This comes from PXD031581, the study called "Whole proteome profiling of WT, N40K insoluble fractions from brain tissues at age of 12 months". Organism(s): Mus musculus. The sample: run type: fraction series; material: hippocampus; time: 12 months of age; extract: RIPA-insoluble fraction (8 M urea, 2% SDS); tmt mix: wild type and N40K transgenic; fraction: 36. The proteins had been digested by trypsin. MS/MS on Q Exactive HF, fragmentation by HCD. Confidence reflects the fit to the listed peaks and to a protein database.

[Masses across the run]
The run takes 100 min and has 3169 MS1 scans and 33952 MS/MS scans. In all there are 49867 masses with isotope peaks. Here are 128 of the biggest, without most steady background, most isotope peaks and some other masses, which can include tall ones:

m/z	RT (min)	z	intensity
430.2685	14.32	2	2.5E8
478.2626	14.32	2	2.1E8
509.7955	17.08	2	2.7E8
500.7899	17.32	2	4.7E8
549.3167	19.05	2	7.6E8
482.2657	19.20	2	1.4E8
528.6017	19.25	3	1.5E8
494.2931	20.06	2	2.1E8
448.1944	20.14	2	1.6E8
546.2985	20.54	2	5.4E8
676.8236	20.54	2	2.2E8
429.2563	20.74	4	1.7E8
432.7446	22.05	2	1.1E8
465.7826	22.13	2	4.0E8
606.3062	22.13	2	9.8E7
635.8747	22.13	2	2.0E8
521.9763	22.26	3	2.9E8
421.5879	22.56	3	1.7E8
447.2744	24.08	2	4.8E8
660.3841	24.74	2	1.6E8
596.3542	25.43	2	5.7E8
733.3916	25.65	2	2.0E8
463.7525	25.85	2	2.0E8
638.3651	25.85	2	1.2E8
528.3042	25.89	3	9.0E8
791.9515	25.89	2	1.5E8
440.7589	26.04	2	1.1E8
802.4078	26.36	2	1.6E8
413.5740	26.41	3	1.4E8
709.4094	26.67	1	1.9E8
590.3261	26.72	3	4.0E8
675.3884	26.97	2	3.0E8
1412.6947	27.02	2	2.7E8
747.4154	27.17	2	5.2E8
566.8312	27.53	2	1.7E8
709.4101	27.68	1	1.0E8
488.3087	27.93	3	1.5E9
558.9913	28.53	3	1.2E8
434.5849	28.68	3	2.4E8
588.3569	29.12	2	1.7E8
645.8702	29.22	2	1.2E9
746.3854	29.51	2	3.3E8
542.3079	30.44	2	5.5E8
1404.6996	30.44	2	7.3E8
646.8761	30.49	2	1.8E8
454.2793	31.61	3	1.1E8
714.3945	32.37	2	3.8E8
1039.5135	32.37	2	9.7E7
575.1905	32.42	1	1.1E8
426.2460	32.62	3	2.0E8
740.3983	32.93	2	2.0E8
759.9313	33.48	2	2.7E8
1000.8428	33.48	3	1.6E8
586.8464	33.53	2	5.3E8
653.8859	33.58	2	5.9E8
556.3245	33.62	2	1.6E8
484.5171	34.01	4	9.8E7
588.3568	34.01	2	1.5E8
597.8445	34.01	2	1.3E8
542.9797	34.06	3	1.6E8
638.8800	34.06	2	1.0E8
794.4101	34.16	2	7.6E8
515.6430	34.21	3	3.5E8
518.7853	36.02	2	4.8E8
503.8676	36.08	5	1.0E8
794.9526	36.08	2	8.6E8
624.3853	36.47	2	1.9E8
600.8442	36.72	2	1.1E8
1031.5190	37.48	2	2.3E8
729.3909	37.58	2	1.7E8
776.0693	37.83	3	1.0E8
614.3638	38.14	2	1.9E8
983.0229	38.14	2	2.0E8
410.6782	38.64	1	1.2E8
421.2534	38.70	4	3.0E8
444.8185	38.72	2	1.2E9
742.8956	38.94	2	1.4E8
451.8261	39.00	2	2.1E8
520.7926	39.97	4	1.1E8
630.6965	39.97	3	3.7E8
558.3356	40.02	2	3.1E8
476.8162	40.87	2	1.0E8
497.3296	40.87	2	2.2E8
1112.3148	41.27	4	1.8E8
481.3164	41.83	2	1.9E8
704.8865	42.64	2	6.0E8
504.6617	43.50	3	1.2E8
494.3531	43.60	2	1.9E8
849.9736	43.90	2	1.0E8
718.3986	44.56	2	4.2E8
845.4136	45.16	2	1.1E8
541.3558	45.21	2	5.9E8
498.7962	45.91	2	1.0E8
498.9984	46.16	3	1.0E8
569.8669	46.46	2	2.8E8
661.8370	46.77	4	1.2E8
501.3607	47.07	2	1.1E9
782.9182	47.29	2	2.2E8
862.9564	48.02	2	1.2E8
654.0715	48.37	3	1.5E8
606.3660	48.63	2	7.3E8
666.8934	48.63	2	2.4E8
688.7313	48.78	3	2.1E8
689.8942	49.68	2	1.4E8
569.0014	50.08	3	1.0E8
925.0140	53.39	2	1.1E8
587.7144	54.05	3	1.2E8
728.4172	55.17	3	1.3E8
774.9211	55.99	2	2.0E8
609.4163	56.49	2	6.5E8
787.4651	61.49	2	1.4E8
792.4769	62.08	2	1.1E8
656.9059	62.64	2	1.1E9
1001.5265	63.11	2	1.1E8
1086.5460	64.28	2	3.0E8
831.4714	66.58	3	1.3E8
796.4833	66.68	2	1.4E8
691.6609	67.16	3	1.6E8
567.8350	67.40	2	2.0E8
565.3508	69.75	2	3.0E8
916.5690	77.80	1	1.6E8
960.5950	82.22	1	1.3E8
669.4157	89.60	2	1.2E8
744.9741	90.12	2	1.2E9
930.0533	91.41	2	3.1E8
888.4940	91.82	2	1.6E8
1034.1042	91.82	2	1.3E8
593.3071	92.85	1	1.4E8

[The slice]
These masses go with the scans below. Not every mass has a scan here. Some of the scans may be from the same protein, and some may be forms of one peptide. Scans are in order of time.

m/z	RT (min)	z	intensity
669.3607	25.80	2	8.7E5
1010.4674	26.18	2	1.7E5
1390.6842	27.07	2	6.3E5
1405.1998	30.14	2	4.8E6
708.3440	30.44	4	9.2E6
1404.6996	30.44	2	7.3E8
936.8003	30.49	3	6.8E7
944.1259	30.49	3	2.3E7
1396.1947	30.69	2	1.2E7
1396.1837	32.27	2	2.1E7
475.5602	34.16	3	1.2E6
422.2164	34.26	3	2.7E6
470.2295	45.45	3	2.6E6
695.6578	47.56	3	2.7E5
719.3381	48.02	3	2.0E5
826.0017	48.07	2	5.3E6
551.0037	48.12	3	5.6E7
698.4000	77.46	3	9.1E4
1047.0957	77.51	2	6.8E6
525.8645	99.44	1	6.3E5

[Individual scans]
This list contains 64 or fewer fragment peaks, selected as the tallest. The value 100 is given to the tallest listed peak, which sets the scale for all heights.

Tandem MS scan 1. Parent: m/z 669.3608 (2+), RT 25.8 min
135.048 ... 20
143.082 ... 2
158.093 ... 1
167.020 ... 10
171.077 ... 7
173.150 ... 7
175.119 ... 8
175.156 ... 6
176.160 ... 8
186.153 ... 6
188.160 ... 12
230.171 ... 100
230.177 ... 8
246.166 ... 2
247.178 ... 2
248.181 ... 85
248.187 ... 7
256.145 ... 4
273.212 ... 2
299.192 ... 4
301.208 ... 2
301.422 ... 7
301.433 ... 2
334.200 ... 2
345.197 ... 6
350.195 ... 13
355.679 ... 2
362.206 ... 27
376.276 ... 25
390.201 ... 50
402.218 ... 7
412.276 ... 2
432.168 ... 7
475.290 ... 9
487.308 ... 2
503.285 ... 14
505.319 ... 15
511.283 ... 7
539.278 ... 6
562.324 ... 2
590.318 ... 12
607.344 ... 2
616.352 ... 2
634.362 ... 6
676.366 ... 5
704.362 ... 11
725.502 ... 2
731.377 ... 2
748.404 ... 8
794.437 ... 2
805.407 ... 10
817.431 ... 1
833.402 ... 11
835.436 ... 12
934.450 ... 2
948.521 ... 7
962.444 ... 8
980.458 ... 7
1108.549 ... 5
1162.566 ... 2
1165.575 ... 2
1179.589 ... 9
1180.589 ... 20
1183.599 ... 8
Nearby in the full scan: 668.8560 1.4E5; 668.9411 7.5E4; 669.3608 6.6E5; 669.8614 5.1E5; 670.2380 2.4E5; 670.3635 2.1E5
Peptide call: (+229.16)-C(+57.02)LSNEEK(+229.16) [almost certain, 99%]
Source protein: Receptor-type tyrosine-protein phosphatase zeta (Ptprz1, B9EKR1)
Annotated peaks:
  230.171 whole tag
  390.201 b1
  362.206 a1
  376.276 y1
  505.319 y2
  503.285 b2
  835.436 y5
  590.318 b3
  704.362 b4
  833.402 b5
  805.407 a5
  475.290 a2
  962.444 b6
  748.404 y4
  948.521 y6
  634.362 y3
  676.366 a4
  616.352 y3-H2O
  487.308 y2-H2O
  562.324 a3
  934.450 a6
  731.377 y4-NH3
  817.431 y5-H2O

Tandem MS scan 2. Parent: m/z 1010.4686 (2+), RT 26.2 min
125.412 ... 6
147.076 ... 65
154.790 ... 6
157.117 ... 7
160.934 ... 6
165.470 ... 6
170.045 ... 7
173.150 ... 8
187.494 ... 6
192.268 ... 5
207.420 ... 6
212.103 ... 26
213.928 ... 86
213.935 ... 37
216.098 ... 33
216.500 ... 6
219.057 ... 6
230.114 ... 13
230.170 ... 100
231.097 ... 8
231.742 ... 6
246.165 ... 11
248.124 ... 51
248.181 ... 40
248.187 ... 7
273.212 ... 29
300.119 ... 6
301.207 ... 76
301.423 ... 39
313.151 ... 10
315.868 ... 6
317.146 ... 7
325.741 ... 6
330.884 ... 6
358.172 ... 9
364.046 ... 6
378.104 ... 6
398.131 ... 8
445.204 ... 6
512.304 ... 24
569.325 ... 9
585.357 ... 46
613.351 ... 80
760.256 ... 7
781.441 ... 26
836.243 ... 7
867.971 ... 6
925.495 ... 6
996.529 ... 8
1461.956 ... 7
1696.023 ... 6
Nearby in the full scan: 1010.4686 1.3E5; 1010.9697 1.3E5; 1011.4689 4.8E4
Peptide call: (+229.16)-APNTPASGANGDGSMSQTQ [highly likely, 90%]
Source protein: Protease 1 (P15636, Achromobacter lyticus), a common contaminant
Annotated peaks:
  230.170 whole tag
  613.351 b4
  301.207 b1
  147.076 y1
  248.124 y2
  585.357 a4
  216.098 int(ASG)
  273.212 a1
  781.441 b6
  512.304 b3
  230.114 y2-H2O
  313.151 int(PNT)
  358.172 y3-H2O
  996.529 b9
  231.097 y2-NH3
  317.146 int(SQT)
  445.204 y4-H2O
  925.495 b8

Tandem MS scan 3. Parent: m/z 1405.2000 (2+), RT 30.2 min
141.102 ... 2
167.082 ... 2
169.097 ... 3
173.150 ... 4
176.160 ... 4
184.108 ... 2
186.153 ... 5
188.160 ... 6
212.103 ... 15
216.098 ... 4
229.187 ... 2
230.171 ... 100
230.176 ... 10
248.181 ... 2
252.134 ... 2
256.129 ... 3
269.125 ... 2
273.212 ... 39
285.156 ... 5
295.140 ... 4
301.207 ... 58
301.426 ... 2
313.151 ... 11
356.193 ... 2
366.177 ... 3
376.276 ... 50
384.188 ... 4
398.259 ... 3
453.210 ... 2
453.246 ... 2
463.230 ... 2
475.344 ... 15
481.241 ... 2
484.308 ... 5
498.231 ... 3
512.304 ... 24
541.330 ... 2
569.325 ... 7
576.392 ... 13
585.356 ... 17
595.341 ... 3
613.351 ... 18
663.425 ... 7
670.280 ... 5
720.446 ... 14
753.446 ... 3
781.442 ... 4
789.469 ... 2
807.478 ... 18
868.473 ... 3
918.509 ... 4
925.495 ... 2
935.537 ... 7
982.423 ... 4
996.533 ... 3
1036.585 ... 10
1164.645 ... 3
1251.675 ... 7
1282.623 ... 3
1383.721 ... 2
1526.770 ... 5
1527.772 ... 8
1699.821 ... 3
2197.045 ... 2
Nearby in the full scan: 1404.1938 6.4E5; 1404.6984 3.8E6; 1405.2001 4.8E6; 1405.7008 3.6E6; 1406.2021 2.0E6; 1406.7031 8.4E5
Peptide call: (+229.16)-APNTPASGANGDGSMSQTQSGSTVK(+229.16) isolated at M+1 [highly likely, 85%]
Source protein: Protease 1 (P15636, Achromobacter lyticus), a common contaminant
Annotated peaks:
  230.171 whole tag
  301.207 b1
  376.276 y1
  273.212 a1
  512.304 b3
  807.478 y6
  613.351 b4
  585.356 a4
  475.344 y2
  212.103 int(PN)
  720.446 y5
  576.392 y3
  313.151 int(PNT)
  1036.585 y8
  1527.772 y13 13C
  663.425 y4
  935.537 y7
  1251.675 y10
  484.308 a3
  1526.770 y13
  295.140 int(PNT-H2O)
  216.098 int(NT)
  781.442 b6
  918.509 y7-NH3
  384.188 int(NTPA)
  256.129 int(PAS)
  1282.623 b12
  753.446 a6
  169.097 int(PA)
  868.473 b7
  1164.645 y9
  498.231 int(PASGAN)
  398.259 b2
  595.341 b4-H2O
  996.533 b9
  925.495 b8
  481.241 int(PNTPA)
  789.469 y6-H2O
  141.102 int(PA-CO)
  184.108 int(PN-CO)

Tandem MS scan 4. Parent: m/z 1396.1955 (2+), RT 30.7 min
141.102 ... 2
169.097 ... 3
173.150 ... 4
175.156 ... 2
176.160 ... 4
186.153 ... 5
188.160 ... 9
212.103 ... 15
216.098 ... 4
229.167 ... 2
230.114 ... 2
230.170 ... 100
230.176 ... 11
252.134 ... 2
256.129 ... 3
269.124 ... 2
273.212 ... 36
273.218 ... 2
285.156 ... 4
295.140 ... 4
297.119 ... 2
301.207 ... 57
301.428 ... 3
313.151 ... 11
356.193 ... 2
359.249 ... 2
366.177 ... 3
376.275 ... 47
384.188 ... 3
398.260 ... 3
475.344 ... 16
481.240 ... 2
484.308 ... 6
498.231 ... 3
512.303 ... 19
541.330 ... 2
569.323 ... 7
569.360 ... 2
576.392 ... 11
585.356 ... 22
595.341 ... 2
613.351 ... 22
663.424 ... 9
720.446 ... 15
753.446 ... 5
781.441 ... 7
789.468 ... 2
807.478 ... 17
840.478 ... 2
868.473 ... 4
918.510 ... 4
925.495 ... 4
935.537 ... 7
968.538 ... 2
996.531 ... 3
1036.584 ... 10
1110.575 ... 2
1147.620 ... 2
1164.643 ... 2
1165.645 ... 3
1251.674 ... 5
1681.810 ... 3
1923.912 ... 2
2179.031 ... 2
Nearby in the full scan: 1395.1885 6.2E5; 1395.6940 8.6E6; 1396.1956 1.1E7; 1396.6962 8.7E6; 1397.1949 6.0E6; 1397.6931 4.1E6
Peptide call: unassigned

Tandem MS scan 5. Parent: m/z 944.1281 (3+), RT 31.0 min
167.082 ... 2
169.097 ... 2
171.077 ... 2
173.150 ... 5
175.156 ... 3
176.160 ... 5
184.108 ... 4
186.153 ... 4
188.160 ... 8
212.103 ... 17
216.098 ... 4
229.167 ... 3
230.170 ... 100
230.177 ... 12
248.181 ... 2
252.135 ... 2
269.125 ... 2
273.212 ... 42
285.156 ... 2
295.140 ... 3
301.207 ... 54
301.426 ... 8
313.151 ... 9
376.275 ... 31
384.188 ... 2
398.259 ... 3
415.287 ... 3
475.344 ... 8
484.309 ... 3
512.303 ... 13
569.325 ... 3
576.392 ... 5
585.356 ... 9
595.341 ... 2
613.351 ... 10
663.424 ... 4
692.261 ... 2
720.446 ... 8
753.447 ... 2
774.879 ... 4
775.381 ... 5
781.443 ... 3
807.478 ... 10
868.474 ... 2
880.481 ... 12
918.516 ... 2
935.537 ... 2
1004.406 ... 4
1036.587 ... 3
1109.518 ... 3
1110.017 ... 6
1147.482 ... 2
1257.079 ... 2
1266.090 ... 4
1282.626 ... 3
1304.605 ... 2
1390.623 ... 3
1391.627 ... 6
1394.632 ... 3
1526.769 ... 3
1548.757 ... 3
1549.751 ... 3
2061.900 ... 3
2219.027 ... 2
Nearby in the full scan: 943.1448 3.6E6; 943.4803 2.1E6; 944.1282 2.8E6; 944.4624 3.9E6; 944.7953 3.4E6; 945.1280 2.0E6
Compared with scan 2, the neutral mass is about 810.44 Da heavier. Recurring here: scan 2's b1, b3, b4 and b6.
Peptide call: (+229.16)-APNTPASGANGDGSMSQTQSGSTVK(+229.16) plus a sodium ion in place of a proton (+21.982 Da), site not determined [highly likely, 90%]
Source protein: Protease 1 (P15636, Achromobacter lyticus), a common contaminant
Annotated peaks:
  230.170 whole tag
  301.207 b1
  273.212 a1
  376.275 y1
  212.103 int(PN)
  512.303 b3
  613.351 b4
  807.478 y6
  313.151 int(PNT)
  585.356 a4
  720.446 y5
  475.344 y2
  1110.017 y21++ 13C
  576.392 y3
  216.098 int(NT)
  663.424 y4
  184.108 int(PN-CO)
  484.309 a3
  398.259 b2
  781.443 b6
  1526.769 y13
  1109.518 y21++
  1036.587 y8
  295.140 int(PNT-H2O)
  169.097 int(PA)
  1257.079 y24-NH3++
  935.537 y7
  1304.605 b12
  918.516 y7-NH3
  868.474 b7
  595.341 b4-H2O
  753.447 a6
  384.188 int(NTPA)

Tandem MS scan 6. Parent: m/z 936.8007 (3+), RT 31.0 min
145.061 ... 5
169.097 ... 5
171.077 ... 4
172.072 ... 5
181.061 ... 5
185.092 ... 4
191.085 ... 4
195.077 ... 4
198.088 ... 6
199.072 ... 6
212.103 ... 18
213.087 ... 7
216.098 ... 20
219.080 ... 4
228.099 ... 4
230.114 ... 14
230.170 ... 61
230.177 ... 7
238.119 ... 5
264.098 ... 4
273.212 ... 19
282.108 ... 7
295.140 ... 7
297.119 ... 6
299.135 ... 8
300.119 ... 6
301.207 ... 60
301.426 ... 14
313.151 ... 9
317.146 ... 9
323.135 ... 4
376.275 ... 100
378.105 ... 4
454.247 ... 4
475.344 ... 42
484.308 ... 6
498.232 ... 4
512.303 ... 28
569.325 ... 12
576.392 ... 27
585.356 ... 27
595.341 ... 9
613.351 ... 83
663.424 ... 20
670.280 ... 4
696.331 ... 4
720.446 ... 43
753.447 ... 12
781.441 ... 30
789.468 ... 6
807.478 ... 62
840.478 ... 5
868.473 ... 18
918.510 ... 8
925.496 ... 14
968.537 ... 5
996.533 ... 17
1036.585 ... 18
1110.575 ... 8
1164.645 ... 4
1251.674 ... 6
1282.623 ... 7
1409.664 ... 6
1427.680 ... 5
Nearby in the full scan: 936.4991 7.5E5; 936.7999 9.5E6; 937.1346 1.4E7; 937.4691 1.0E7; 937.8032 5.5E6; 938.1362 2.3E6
Against scan 5, this peptide measures about 21.98 Da lighter. Recurring here: scan 5's b7, y1, y2, y3, y4, y5, y6 and y8. Shifted by that mass: that scan's b12 to 1282.623.
Peptide call: (+229.16)-APNTPASGANGDGSMSQTQSGSTVK(+229.16) [almost certain, 99%]
Source protein: Protease 1 (P15636, Achromobacter lyticus), a common contaminant
Annotated peaks:
  376.275 y1
  613.351 b4
  807.478 y6
  230.170 whole tag
  301.207 b1
  720.446 y5
  475.344 y2
  781.441 b6
  512.303 b3
  585.356 a4
  576.392 y3
  216.098 int(NT)
  663.424 y4
  273.212 a1
  868.473 b7
  1036.585 y8
  212.103 int(PN)
  996.533 b9
  925.496 b8
  230.114 int(QT)
  753.447 a6
  313.151 int(PNT)
  317.146 int(SQT)
  595.341 b4-H2O
  299.135 int(SQT-H2O)
  1110.575 b10
  918.510 y7-NH3
  1282.623 b12
  295.140 int(PNT-H2O)
  789.468 y6-H2O
  198.088 int(NT-H2O)
  1251.674 y10
  484.308 a3
  840.478 a7
  145.061 int(SG)
  172.072 int(NG)
  968.537 a9
  169.097 int(PA)
  1164.645 y9
  498.232 int(PASGAN)
  219.080 int(SM)
  191.085 int(SM-CO)

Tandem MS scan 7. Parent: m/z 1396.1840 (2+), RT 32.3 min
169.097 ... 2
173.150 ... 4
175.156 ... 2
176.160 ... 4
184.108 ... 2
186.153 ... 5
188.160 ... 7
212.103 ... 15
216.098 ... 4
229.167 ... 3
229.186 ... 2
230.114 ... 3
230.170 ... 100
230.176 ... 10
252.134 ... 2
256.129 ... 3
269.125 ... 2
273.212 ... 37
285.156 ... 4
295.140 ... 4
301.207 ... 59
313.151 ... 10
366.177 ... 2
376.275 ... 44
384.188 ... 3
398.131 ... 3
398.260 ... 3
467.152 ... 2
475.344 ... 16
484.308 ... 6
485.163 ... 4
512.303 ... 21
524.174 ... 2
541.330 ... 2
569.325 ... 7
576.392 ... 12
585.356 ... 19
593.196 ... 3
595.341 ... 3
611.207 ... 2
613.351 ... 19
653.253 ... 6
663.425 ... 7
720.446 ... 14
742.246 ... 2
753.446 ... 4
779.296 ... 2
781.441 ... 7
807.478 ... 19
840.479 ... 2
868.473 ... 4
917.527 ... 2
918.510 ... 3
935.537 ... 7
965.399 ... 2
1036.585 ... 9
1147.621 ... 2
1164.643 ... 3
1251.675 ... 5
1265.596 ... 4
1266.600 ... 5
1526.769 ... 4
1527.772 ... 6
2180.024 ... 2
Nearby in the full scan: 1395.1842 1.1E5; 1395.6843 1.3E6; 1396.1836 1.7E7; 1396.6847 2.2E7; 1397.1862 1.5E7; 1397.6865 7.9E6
Against scan 6, the neutral mass is about 17.03 Da lighter. Recurring here: scan 6's y2, y3, y4, y5, y6, y8, y9 and y10. Moved by the same mass: scan 6's b12 to 1265.596.
Peptide call: (+229.16)-APNTPASGAN(-17.03)GDGSMSQTQSGSTVK(+229.16) [more likely than not, 70%]
Source protein: Protease 1 (P15636, Achromobacter lyticus), a common contaminant, if the peptide is right
Annotated peaks:
  230.170 whole tag
  301.207 b1
  376.275 y1
  273.212 a1
  512.303 b3
  613.351 b4
  585.356 a4
  807.478 y6
  475.344 y2
  212.103 int(PN)
  720.446 y5
  576.392 y3
  313.151 int(PNT)
  1036.585 y8
  663.425 y4
  935.537 y7
  781.441 b6
  484.308 a3
  1527.772 y13 13C
  1251.675 y10
  1266.600 b12 13C
  753.446 a6
  216.098 int(NT)
  1265.596 b12
  295.140 int(PNT-H2O)
  868.473 b7
  1526.769 y13
  398.260 b2
  918.510 y7-NH3
  1164.643 y9
  256.129 int(PAS)
  230.114 int(QT)
  595.341 b4-H2O
  384.188 int(NTPA)
  184.108 int(PN-CO)
  840.479 a7
  1147.621 y9-NH3
  169.097 int(PA)
  917.527 y7-H2O

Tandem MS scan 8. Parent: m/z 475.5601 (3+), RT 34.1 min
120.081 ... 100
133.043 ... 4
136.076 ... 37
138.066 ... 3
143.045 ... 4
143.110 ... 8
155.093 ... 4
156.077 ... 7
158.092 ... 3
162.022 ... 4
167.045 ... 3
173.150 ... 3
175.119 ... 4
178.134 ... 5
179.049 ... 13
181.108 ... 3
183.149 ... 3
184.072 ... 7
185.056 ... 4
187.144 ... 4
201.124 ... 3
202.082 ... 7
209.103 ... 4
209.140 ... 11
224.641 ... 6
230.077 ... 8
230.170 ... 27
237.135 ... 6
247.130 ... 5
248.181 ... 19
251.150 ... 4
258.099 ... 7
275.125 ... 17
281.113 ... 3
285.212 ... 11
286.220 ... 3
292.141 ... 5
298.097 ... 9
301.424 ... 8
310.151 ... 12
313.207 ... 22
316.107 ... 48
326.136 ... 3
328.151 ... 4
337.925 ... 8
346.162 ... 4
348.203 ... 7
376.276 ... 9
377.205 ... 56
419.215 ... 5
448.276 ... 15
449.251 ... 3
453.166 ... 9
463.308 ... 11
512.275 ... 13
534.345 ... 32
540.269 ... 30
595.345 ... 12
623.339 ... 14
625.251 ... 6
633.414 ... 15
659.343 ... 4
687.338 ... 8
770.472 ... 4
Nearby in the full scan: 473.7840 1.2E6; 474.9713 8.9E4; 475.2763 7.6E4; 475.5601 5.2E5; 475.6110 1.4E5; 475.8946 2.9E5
Peptide call: (+229.16)-M(+15.99)YFLTAHHC(+57.02) [almost certain, 99%]
Source protein: Protease 1 (P15636, Achromobacter lyticus), a common contaminant
Annotated peaks:
  120.081 imm(F)
  377.205 b1
  316.107 y2
  136.076 imm(Y)
  540.269 b2
  230.170 whole tag
  275.125 int(HH)
  623.339 b3-CH4SO
  512.275 a2
  179.049 y1
  310.151 int(TAH)
  453.166 y3
  298.097 y2-H2O
  687.338 b3
  625.251 y5
  292.141 int(TAH-H2O)
  247.130 int(HH-CO)
  659.343 a3
  133.043 imm(C(cam))
  209.103 int(AH)
  346.162 int(AHH)
  181.108 int(AH-CO)

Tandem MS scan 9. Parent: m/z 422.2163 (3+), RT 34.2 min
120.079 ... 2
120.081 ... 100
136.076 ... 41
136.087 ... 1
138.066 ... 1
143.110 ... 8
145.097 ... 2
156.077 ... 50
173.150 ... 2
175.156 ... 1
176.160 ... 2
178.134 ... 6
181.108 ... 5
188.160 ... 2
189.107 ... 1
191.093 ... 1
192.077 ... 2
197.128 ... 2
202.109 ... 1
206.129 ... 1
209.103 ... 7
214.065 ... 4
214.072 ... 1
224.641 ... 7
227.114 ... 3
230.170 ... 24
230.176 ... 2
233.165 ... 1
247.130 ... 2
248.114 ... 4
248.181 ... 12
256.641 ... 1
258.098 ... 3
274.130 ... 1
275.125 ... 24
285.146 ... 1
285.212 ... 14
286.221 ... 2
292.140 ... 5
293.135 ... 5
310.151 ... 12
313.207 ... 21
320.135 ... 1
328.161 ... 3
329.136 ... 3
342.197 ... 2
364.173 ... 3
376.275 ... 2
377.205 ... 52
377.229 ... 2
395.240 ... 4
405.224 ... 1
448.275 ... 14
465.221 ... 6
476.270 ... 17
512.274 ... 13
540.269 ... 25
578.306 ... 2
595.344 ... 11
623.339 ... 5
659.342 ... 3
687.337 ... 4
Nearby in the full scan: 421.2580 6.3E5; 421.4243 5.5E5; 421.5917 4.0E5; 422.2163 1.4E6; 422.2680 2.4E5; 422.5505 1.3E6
Against scan 8, this peptide measures about 160.03 Da lighter. The peaks in common include that scan's b1, b2 and b3. Shifted by that mass: scan 8's y2 to 156.077 (y1 here), y3 to 293.135 (y2 here), y5 to 465.221 (y4 here).
Peptide call: (+229.16)-M(+15.99)YFLTAHH [almost certain, 99%]
Source protein: Protease 1 (P15636, Achromobacter lyticus), a common contaminant
Annotated peaks:
  120.081 imm(F)
  377.205 b1
  156.077 y1
  136.076 imm(Y)
  540.269 b2
  275.125 y2-H2O
  230.170 whole tag
  476.270 b2-CH4SO
  512.274 a2
  310.151 int(TAH)
  209.103 int(AH)
  465.221 y4
  292.140 int(TAH-H2O)
  181.108 int(AH-CO)
  623.339 b3-CH4SO
  293.135 y2
  687.337 b3
  364.173 y3
  659.342 a3
  578.306 y5
  138.066 y1-H2O

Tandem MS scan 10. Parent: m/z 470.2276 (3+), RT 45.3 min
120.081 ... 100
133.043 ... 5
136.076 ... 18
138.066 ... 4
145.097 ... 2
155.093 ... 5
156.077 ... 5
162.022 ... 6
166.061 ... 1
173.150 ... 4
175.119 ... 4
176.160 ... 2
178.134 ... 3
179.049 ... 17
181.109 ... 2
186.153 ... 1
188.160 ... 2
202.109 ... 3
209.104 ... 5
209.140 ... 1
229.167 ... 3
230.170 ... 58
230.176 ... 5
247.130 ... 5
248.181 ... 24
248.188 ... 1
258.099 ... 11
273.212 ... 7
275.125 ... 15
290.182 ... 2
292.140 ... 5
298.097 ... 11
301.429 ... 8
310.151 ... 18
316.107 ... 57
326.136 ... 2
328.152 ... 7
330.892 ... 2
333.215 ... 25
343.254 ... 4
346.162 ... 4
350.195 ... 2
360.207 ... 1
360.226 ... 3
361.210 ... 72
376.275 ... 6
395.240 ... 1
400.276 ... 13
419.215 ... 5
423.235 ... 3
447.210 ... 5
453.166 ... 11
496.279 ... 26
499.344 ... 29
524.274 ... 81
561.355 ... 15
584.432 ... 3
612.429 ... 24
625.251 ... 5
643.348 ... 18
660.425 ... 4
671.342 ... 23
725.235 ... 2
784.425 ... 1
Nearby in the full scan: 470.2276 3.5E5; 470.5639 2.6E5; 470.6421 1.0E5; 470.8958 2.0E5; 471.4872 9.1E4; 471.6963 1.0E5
Against scan 8, this peptide measures about 16.00 Da lighter. Recurring here: that scan's y1, y2, y3 and y5. Moved by the same mass: scan 8's b1 to 361.210, b2 to 524.274, b3 to 671.342.
Peptide call: (+229.16)-MYFLTAHHC(+57.02) [almost certain, 99%]
Source protein: Protease 1 (P15636, Achromobacter lyticus), a common contaminant
Annotated peaks:
  120.081 imm(F)
  524.274 b2
  361.210 b1
  230.170 whole tag
  316.107 y2
  496.279 a2
  333.215 a1
  671.342 b3
  136.076 imm(Y)
  643.348 a3
  310.151 int(TAH)
  179.049 y1
  275.125 int(HH)
  453.166 y3
  298.097 y2-H2O
  625.251 y5
  292.140 int(TAH-H2O)
  133.043 imm(C(cam))
  247.130 int(HH-CO)
  209.104 int(AH)
  447.210 int(TAHH)
  346.162 int(AHH)
  423.235 int(LTAH)
  181.109 int(AH-CO)
  784.425 b4

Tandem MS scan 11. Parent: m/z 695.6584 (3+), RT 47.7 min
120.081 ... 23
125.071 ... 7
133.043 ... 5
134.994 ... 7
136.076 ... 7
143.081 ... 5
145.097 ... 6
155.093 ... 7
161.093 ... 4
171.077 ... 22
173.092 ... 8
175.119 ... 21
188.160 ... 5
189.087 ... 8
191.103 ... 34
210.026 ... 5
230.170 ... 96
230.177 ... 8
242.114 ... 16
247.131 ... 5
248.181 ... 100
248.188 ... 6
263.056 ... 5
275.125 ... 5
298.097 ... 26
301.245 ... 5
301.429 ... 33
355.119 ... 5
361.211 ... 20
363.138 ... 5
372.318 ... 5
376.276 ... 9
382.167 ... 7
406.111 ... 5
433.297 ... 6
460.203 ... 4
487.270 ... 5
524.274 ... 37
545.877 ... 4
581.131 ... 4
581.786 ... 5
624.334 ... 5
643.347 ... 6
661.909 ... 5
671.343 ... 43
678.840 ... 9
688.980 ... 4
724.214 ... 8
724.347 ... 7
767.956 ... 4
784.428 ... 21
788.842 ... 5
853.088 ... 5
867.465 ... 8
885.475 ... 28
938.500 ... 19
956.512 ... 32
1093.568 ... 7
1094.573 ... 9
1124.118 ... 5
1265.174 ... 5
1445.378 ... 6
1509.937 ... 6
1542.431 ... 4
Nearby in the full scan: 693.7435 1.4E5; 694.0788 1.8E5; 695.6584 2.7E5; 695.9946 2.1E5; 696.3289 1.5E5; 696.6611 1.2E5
Relative to scan 10, the neutral mass is about 676.29 Da heavier. Recurring here: that scan's b1, b2, b3 and b4.
Peptide call: (+229.16)-MYFLTAHHC(+57.02)GMGTASTA [almost certain, 99%]
Source protein: Protease 1 (P15636, Achromobacter lyticus), a common contaminant
Annotated peaks:
  230.170 whole tag
  671.343 b3
  524.274 b2
  191.103 y2
  956.512 b6
  885.475 b5
  120.081 imm(F)
  784.428 b4
  361.211 b1
  938.500 b6-H2O
  1094.573 b7 13C
  867.465 b5-H2O
  173.092 y2-H2O
  136.076 imm(Y)
  724.347 b10++
  1093.568 b7
  643.347 a3
  355.119 int(HC(+57.02)G)
  133.043 imm(C(cam))

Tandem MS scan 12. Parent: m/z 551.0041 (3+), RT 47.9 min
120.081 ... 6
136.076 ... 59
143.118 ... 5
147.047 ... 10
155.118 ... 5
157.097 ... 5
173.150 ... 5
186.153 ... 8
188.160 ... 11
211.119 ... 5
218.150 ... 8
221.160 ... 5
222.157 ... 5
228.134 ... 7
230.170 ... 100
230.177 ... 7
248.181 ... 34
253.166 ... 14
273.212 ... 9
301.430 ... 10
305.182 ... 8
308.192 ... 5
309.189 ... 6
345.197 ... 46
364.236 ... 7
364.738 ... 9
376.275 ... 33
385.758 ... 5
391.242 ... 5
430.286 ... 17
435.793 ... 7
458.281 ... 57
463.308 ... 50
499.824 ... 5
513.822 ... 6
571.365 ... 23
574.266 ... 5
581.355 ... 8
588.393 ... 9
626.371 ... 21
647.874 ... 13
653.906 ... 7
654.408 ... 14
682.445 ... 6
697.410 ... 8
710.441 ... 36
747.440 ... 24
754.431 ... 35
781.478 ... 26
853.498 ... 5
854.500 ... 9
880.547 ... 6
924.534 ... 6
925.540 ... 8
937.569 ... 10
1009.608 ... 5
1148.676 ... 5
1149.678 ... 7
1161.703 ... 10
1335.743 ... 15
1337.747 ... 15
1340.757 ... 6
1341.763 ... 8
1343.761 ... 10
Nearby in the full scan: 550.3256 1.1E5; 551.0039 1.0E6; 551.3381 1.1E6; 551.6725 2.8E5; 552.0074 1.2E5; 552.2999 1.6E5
Peptide call: (+229.16)-DIIRAVGAYSK(+229.16) [almost certain, 99%]
Source protein: Protease 1 (P15636, Achromobacter lyticus), a common contaminant
Annotated peaks:
  230.170 whole tag
  136.076 imm(Y)
  458.281 b2
  463.308 y2
  345.197 b1
  710.441 b4-NH3
  754.431 y5
  376.275 y1
  781.478 b5-NH3
  571.365 b3
  626.371 y3
  430.286 a2
  937.569 b7-NH3
  697.410 y4
  228.134 int(AVG)
  364.236 b4++
  653.906 y10++
  924.534 y7
  880.547 b6-NH3
  391.242 b5-NH3++
  853.498 y6
  157.097 int(VG)

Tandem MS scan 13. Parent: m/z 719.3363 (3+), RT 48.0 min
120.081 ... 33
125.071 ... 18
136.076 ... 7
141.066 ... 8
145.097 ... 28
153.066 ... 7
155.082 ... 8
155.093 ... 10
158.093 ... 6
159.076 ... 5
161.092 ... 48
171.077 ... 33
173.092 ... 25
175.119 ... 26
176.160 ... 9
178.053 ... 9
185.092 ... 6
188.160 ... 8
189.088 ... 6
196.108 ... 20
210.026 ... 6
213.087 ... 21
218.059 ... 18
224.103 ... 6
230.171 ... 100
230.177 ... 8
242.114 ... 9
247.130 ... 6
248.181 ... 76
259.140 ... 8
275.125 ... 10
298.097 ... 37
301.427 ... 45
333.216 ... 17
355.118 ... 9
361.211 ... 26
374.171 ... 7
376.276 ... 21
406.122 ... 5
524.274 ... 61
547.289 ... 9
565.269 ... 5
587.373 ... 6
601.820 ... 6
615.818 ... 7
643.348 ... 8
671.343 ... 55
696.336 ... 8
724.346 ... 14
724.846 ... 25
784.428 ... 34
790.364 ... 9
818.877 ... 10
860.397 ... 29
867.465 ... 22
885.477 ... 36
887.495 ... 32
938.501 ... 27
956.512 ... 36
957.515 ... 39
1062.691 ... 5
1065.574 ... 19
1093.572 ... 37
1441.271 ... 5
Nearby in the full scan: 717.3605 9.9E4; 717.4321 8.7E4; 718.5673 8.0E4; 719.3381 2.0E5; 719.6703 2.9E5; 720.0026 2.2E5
Against scan 11, this peptide measures about 71.03 Da heavier. The peaks in common include scan 11's b1, b2, b3, b4, b5, b6, b7 and b10++.
Peptide call: (+229.16)-MYFLTAHHC(+57.02)GMGTASTAA [almost certain, 99%]
Source protein: Protease 1 (P15636, Achromobacter lyticus), a common contaminant
Annotated peaks:
  230.171 whole tag
  524.274 b2
  671.343 b3
  161.092 y2
  957.515 b6 13C
  1093.572 b7
  885.477 b5
  956.512 b6
  784.428 b4
  120.081 imm(F)
  938.501 b6-H2O
  361.211 b1
  867.465 b5-H2O
  1065.574 a7
  333.216 a1
  724.346 b10++
  547.289 b7++
  355.118 int(HC(+57.02)G)
  643.348 a3
  136.076 imm(Y)
  615.818 b8++
  406.122 int(C(+57.02)GMG)

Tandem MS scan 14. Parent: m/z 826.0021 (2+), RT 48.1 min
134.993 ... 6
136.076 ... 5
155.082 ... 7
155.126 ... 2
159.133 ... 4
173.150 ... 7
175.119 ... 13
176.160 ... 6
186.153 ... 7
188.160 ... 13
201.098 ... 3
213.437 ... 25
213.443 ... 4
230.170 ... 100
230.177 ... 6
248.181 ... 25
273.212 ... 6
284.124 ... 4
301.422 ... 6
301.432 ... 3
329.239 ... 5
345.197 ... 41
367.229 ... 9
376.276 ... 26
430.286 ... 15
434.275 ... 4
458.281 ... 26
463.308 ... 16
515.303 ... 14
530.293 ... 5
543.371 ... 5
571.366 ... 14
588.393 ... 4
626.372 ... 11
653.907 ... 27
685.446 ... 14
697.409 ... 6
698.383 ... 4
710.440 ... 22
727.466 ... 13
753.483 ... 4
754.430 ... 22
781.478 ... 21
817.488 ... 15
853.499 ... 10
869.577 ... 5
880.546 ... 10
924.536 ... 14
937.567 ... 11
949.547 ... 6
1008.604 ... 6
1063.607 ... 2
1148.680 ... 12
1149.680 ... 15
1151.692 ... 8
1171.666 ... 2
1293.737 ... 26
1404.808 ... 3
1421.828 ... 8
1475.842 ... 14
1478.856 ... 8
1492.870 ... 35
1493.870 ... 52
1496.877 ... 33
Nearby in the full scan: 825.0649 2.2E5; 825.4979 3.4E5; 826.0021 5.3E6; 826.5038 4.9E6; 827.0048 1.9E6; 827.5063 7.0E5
Same neutral mass as scan 12, in a different charge state and at about the same time. The peaks in common include scan 12's y1, y2, y3, y4, y5, y6, y7 and y10++.
Peptide call: (+229.16)-DIIRAVGAYSK(+229.16) [almost certain, 99%]
Source protein: Protease 1 (P15636, Achromobacter lyticus), a common contaminant
Annotated peaks:
  230.170 whole tag
  345.197 b1
  653.907 y10++
  458.281 b2
  376.276 y1
  754.430 y5
  710.440 b4-NH3
  781.478 b5-NH3
  463.308 y2
  430.286 a2
  817.488 parent-NH3++
  924.536 y7
  571.366 b3
  727.466 b4
  937.567 b7-NH3
  626.372 y3
  880.546 b6-NH3
  853.499 y6
  697.409 y4
  1008.604 b8-NH3
  136.076 imm(Y)
  543.371 a3
  1063.607 y8-NH3
  1171.666 b9-NH3

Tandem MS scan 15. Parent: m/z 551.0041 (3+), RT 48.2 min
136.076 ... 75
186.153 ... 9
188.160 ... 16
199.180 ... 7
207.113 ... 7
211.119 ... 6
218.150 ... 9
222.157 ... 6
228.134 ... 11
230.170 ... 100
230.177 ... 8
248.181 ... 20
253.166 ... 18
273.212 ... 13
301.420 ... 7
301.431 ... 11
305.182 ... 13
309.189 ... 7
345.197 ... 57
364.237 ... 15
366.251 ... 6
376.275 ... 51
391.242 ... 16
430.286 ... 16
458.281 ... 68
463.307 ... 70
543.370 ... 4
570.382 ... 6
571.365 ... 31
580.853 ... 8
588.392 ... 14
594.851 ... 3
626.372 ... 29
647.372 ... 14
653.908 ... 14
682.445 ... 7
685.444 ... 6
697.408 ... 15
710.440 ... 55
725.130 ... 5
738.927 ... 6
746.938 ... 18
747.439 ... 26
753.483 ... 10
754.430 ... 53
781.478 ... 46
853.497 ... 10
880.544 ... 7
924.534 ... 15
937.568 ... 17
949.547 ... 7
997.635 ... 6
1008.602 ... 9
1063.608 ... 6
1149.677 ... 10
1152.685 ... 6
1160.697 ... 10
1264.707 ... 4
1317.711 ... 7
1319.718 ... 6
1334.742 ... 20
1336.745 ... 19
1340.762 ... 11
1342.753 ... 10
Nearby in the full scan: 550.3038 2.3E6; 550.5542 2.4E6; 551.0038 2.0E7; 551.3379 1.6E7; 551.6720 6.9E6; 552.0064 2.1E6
The same precursor as scan 12 and at about the same time. Shared peaks include that scan's y1, y2, y3, y4, y5, y6, y7 and y10++.
Peptide call: (+229.16)-DIIRAVGAYSK(+229.16) [almost certain, 99%]
Source protein: Protease 1 (P15636, Achromobacter lyticus), a common contaminant
Annotated peaks:
  230.170 whole tag
  136.076 imm(Y)
  463.307 y2
  458.281 b2
  345.197 b1
  710.440 b4-NH3
  754.430 y5
  376.275 y1
  781.478 b5-NH3
  571.365 b3
  626.372 y3
  937.568 b7-NH3
  430.286 a2
  391.242 b5-NH3++
  697.408 y4
  924.534 y7
  364.237 b4++
  653.908 y10++
  228.134 int(AVG)
  853.497 y6
  1008.602 b8-NH3
  880.544 b6-NH3
  1063.608 y8-NH3
  543.370 a3
  594.851 b9++

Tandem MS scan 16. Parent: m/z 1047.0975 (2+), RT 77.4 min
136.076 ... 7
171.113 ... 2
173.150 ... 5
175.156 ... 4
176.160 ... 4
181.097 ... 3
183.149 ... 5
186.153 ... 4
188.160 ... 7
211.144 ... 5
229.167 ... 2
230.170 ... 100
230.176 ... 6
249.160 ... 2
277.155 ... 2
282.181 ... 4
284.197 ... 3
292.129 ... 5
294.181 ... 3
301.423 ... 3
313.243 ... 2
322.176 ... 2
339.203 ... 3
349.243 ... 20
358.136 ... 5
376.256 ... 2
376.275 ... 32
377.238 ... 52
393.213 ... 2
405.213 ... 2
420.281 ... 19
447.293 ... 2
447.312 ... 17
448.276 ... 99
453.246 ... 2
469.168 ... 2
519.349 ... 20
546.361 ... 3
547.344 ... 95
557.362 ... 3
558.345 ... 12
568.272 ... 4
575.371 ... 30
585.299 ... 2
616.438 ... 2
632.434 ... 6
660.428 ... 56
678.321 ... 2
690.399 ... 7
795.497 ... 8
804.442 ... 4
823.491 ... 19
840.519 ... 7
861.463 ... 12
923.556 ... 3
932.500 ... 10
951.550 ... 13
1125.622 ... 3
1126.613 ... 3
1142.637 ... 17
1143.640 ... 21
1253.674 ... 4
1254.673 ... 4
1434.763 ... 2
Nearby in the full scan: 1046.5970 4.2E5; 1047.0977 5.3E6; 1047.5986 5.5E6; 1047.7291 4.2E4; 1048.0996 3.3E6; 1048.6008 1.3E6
Peptide call: (+229.16)-FAVLYQPLAGNDQAK(+229.16) [almost certain, 99%]
Source protein: Receptor-type tyrosine-protein phosphatase zeta (Ptprz1, B9EKR1)
Annotated peaks:
  230.170 whole tag
  448.276 b2
  547.344 b3
  660.428 b4
  377.238 b1
  376.275 y1
  575.371 y3
  1143.640 y9 13C
  349.243 a1
  519.349 a3
  420.281 a2
  823.491 b5
  1142.637 y9
  447.312 y2
  951.550 b6
  558.345 y3-NH3
  861.463 y6
  932.500 y7
  795.497 a5
  136.076 imm(Y)
  690.399 y4
  632.434 a4
  183.149 int(PL-CO)
  211.144 int(PL)
  292.129 int(YQ)
  358.136 int(NDQ)
  568.272 int(PLAGND)
  1253.674 y10-NH3
  1254.673 y10-NH3 13C
  282.181 int(PLA)
  804.442 y5
  923.556 a6
  557.362 y3-H2O
  284.197 int(AVL)
  339.203 int(QPL)
  249.160 int(LY-CO)
  405.213 int(LYQ)
  171.113 int(AV)
  453.246 int(PLAGN)
  277.155 int(LY)

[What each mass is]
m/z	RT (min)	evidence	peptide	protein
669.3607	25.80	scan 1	(+229.16)-C(+57.02)LSNEEK(+229.16)	Ptprz1
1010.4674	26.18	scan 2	(+229.16)-APNTPASGANGDGSMSQTQ	Protease 1 (P15636) of Achromobacter lyticus, a contaminant
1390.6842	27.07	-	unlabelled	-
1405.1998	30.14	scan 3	(+229.16)-APNTPASGANGDGSMSQTQSGSTVK(+229.16) isolated at M+1	Protease 1 (P15636) of Achromobacter lyticus, a contaminant
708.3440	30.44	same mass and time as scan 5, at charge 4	(+229.16)-APNTPASGANGDGSMSQTQSGSTVK(+229.16) and a sodium ion in place of a proton (+21.982 Da), position not fixed by the fragments	Protease 1 (P15636) of Achromobacter lyticus, a contaminant
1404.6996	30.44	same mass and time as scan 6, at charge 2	(+229.16)-APNTPASGANGDGSMSQTQSGSTVK(+229.16)	Protease 1 (P15636) of Achromobacter lyticus, a contaminant
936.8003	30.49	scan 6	(+229.16)-APNTPASGANGDGSMSQTQSGSTVK(+229.16)	Protease 1 (P15636) of Achromobacter lyticus, a contaminant
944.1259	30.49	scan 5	(+229.16)-APNTPASGANGDGSMSQTQSGSTVK(+229.16), carrying a sodium ion in place of a proton (+21.982 Da) at an undetermined site	Protease 1 (P15636) of Achromobacter lyticus, a contaminant
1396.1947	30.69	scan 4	unlabelled	-
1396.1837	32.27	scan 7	(+229.16)-APNTPASGAN(-17.03)GDGSMSQTQSGSTVK(+229.16) (uncertain)	Protease 1 (P15636) of Achromobacter lyticus, a contaminant, if the peptide is right
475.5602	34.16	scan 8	(+229.16)-M(+15.99)YFLTAHHC(+57.02)	Protease 1 (P15636) of Achromobacter lyticus, a contaminant
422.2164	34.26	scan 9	(+229.16)-M(+15.99)YFLTAHH	Protease 1 (P15636) of Achromobacter lyticus, a contaminant
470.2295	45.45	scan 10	(+229.16)-MYFLTAHHC(+57.02)	Protease 1 (P15636) of Achromobacter lyticus, a contaminant
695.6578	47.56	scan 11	(+229.16)-MYFLTAHHC(+57.02)GMGTASTA	Protease 1 (P15636) of Achromobacter lyticus, a contaminant
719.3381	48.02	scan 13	(+229.16)-MYFLTAHHC(+57.02)GMGTASTAA	Protease 1 (P15636) of Achromobacter lyticus, a contaminant
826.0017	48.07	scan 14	(+229.16)-DIIRAVGAYSK(+229.16)	Protease 1 (P15636) of Achromobacter lyticus, a contaminant
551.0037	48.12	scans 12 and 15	(+229.16)-DIIRAVGAYSK(+229.16)	Protease 1 (P15636) of Achromobacter lyticus, a contaminant
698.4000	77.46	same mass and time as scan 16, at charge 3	(+229.16)-FAVLYQPLAGNDQAK(+229.16)	Ptprz1
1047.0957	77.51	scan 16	(+229.16)-FAVLYQPLAGNDQAK(+229.16)	Ptprz1
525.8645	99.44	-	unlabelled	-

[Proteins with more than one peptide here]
- Scans 1 and 16: 2 peptides of Receptor-type tyrosine-protein phosphatase zeta (Ptprz1, B9EKR1). These scans cover residues 346-360 and 2155-2161 of its 2312 residues.
- Scans 2, 3, 5, 6, 8, 9, 10, 11, 12, 13, 14 and 15: 7 peptides of Protease 1 (P15636, Achromobacter lyticus), a common contaminant. These scans cover residues 225-235, 255-272 and 287-311 of its 653 residues. Scan 7 may belong here too.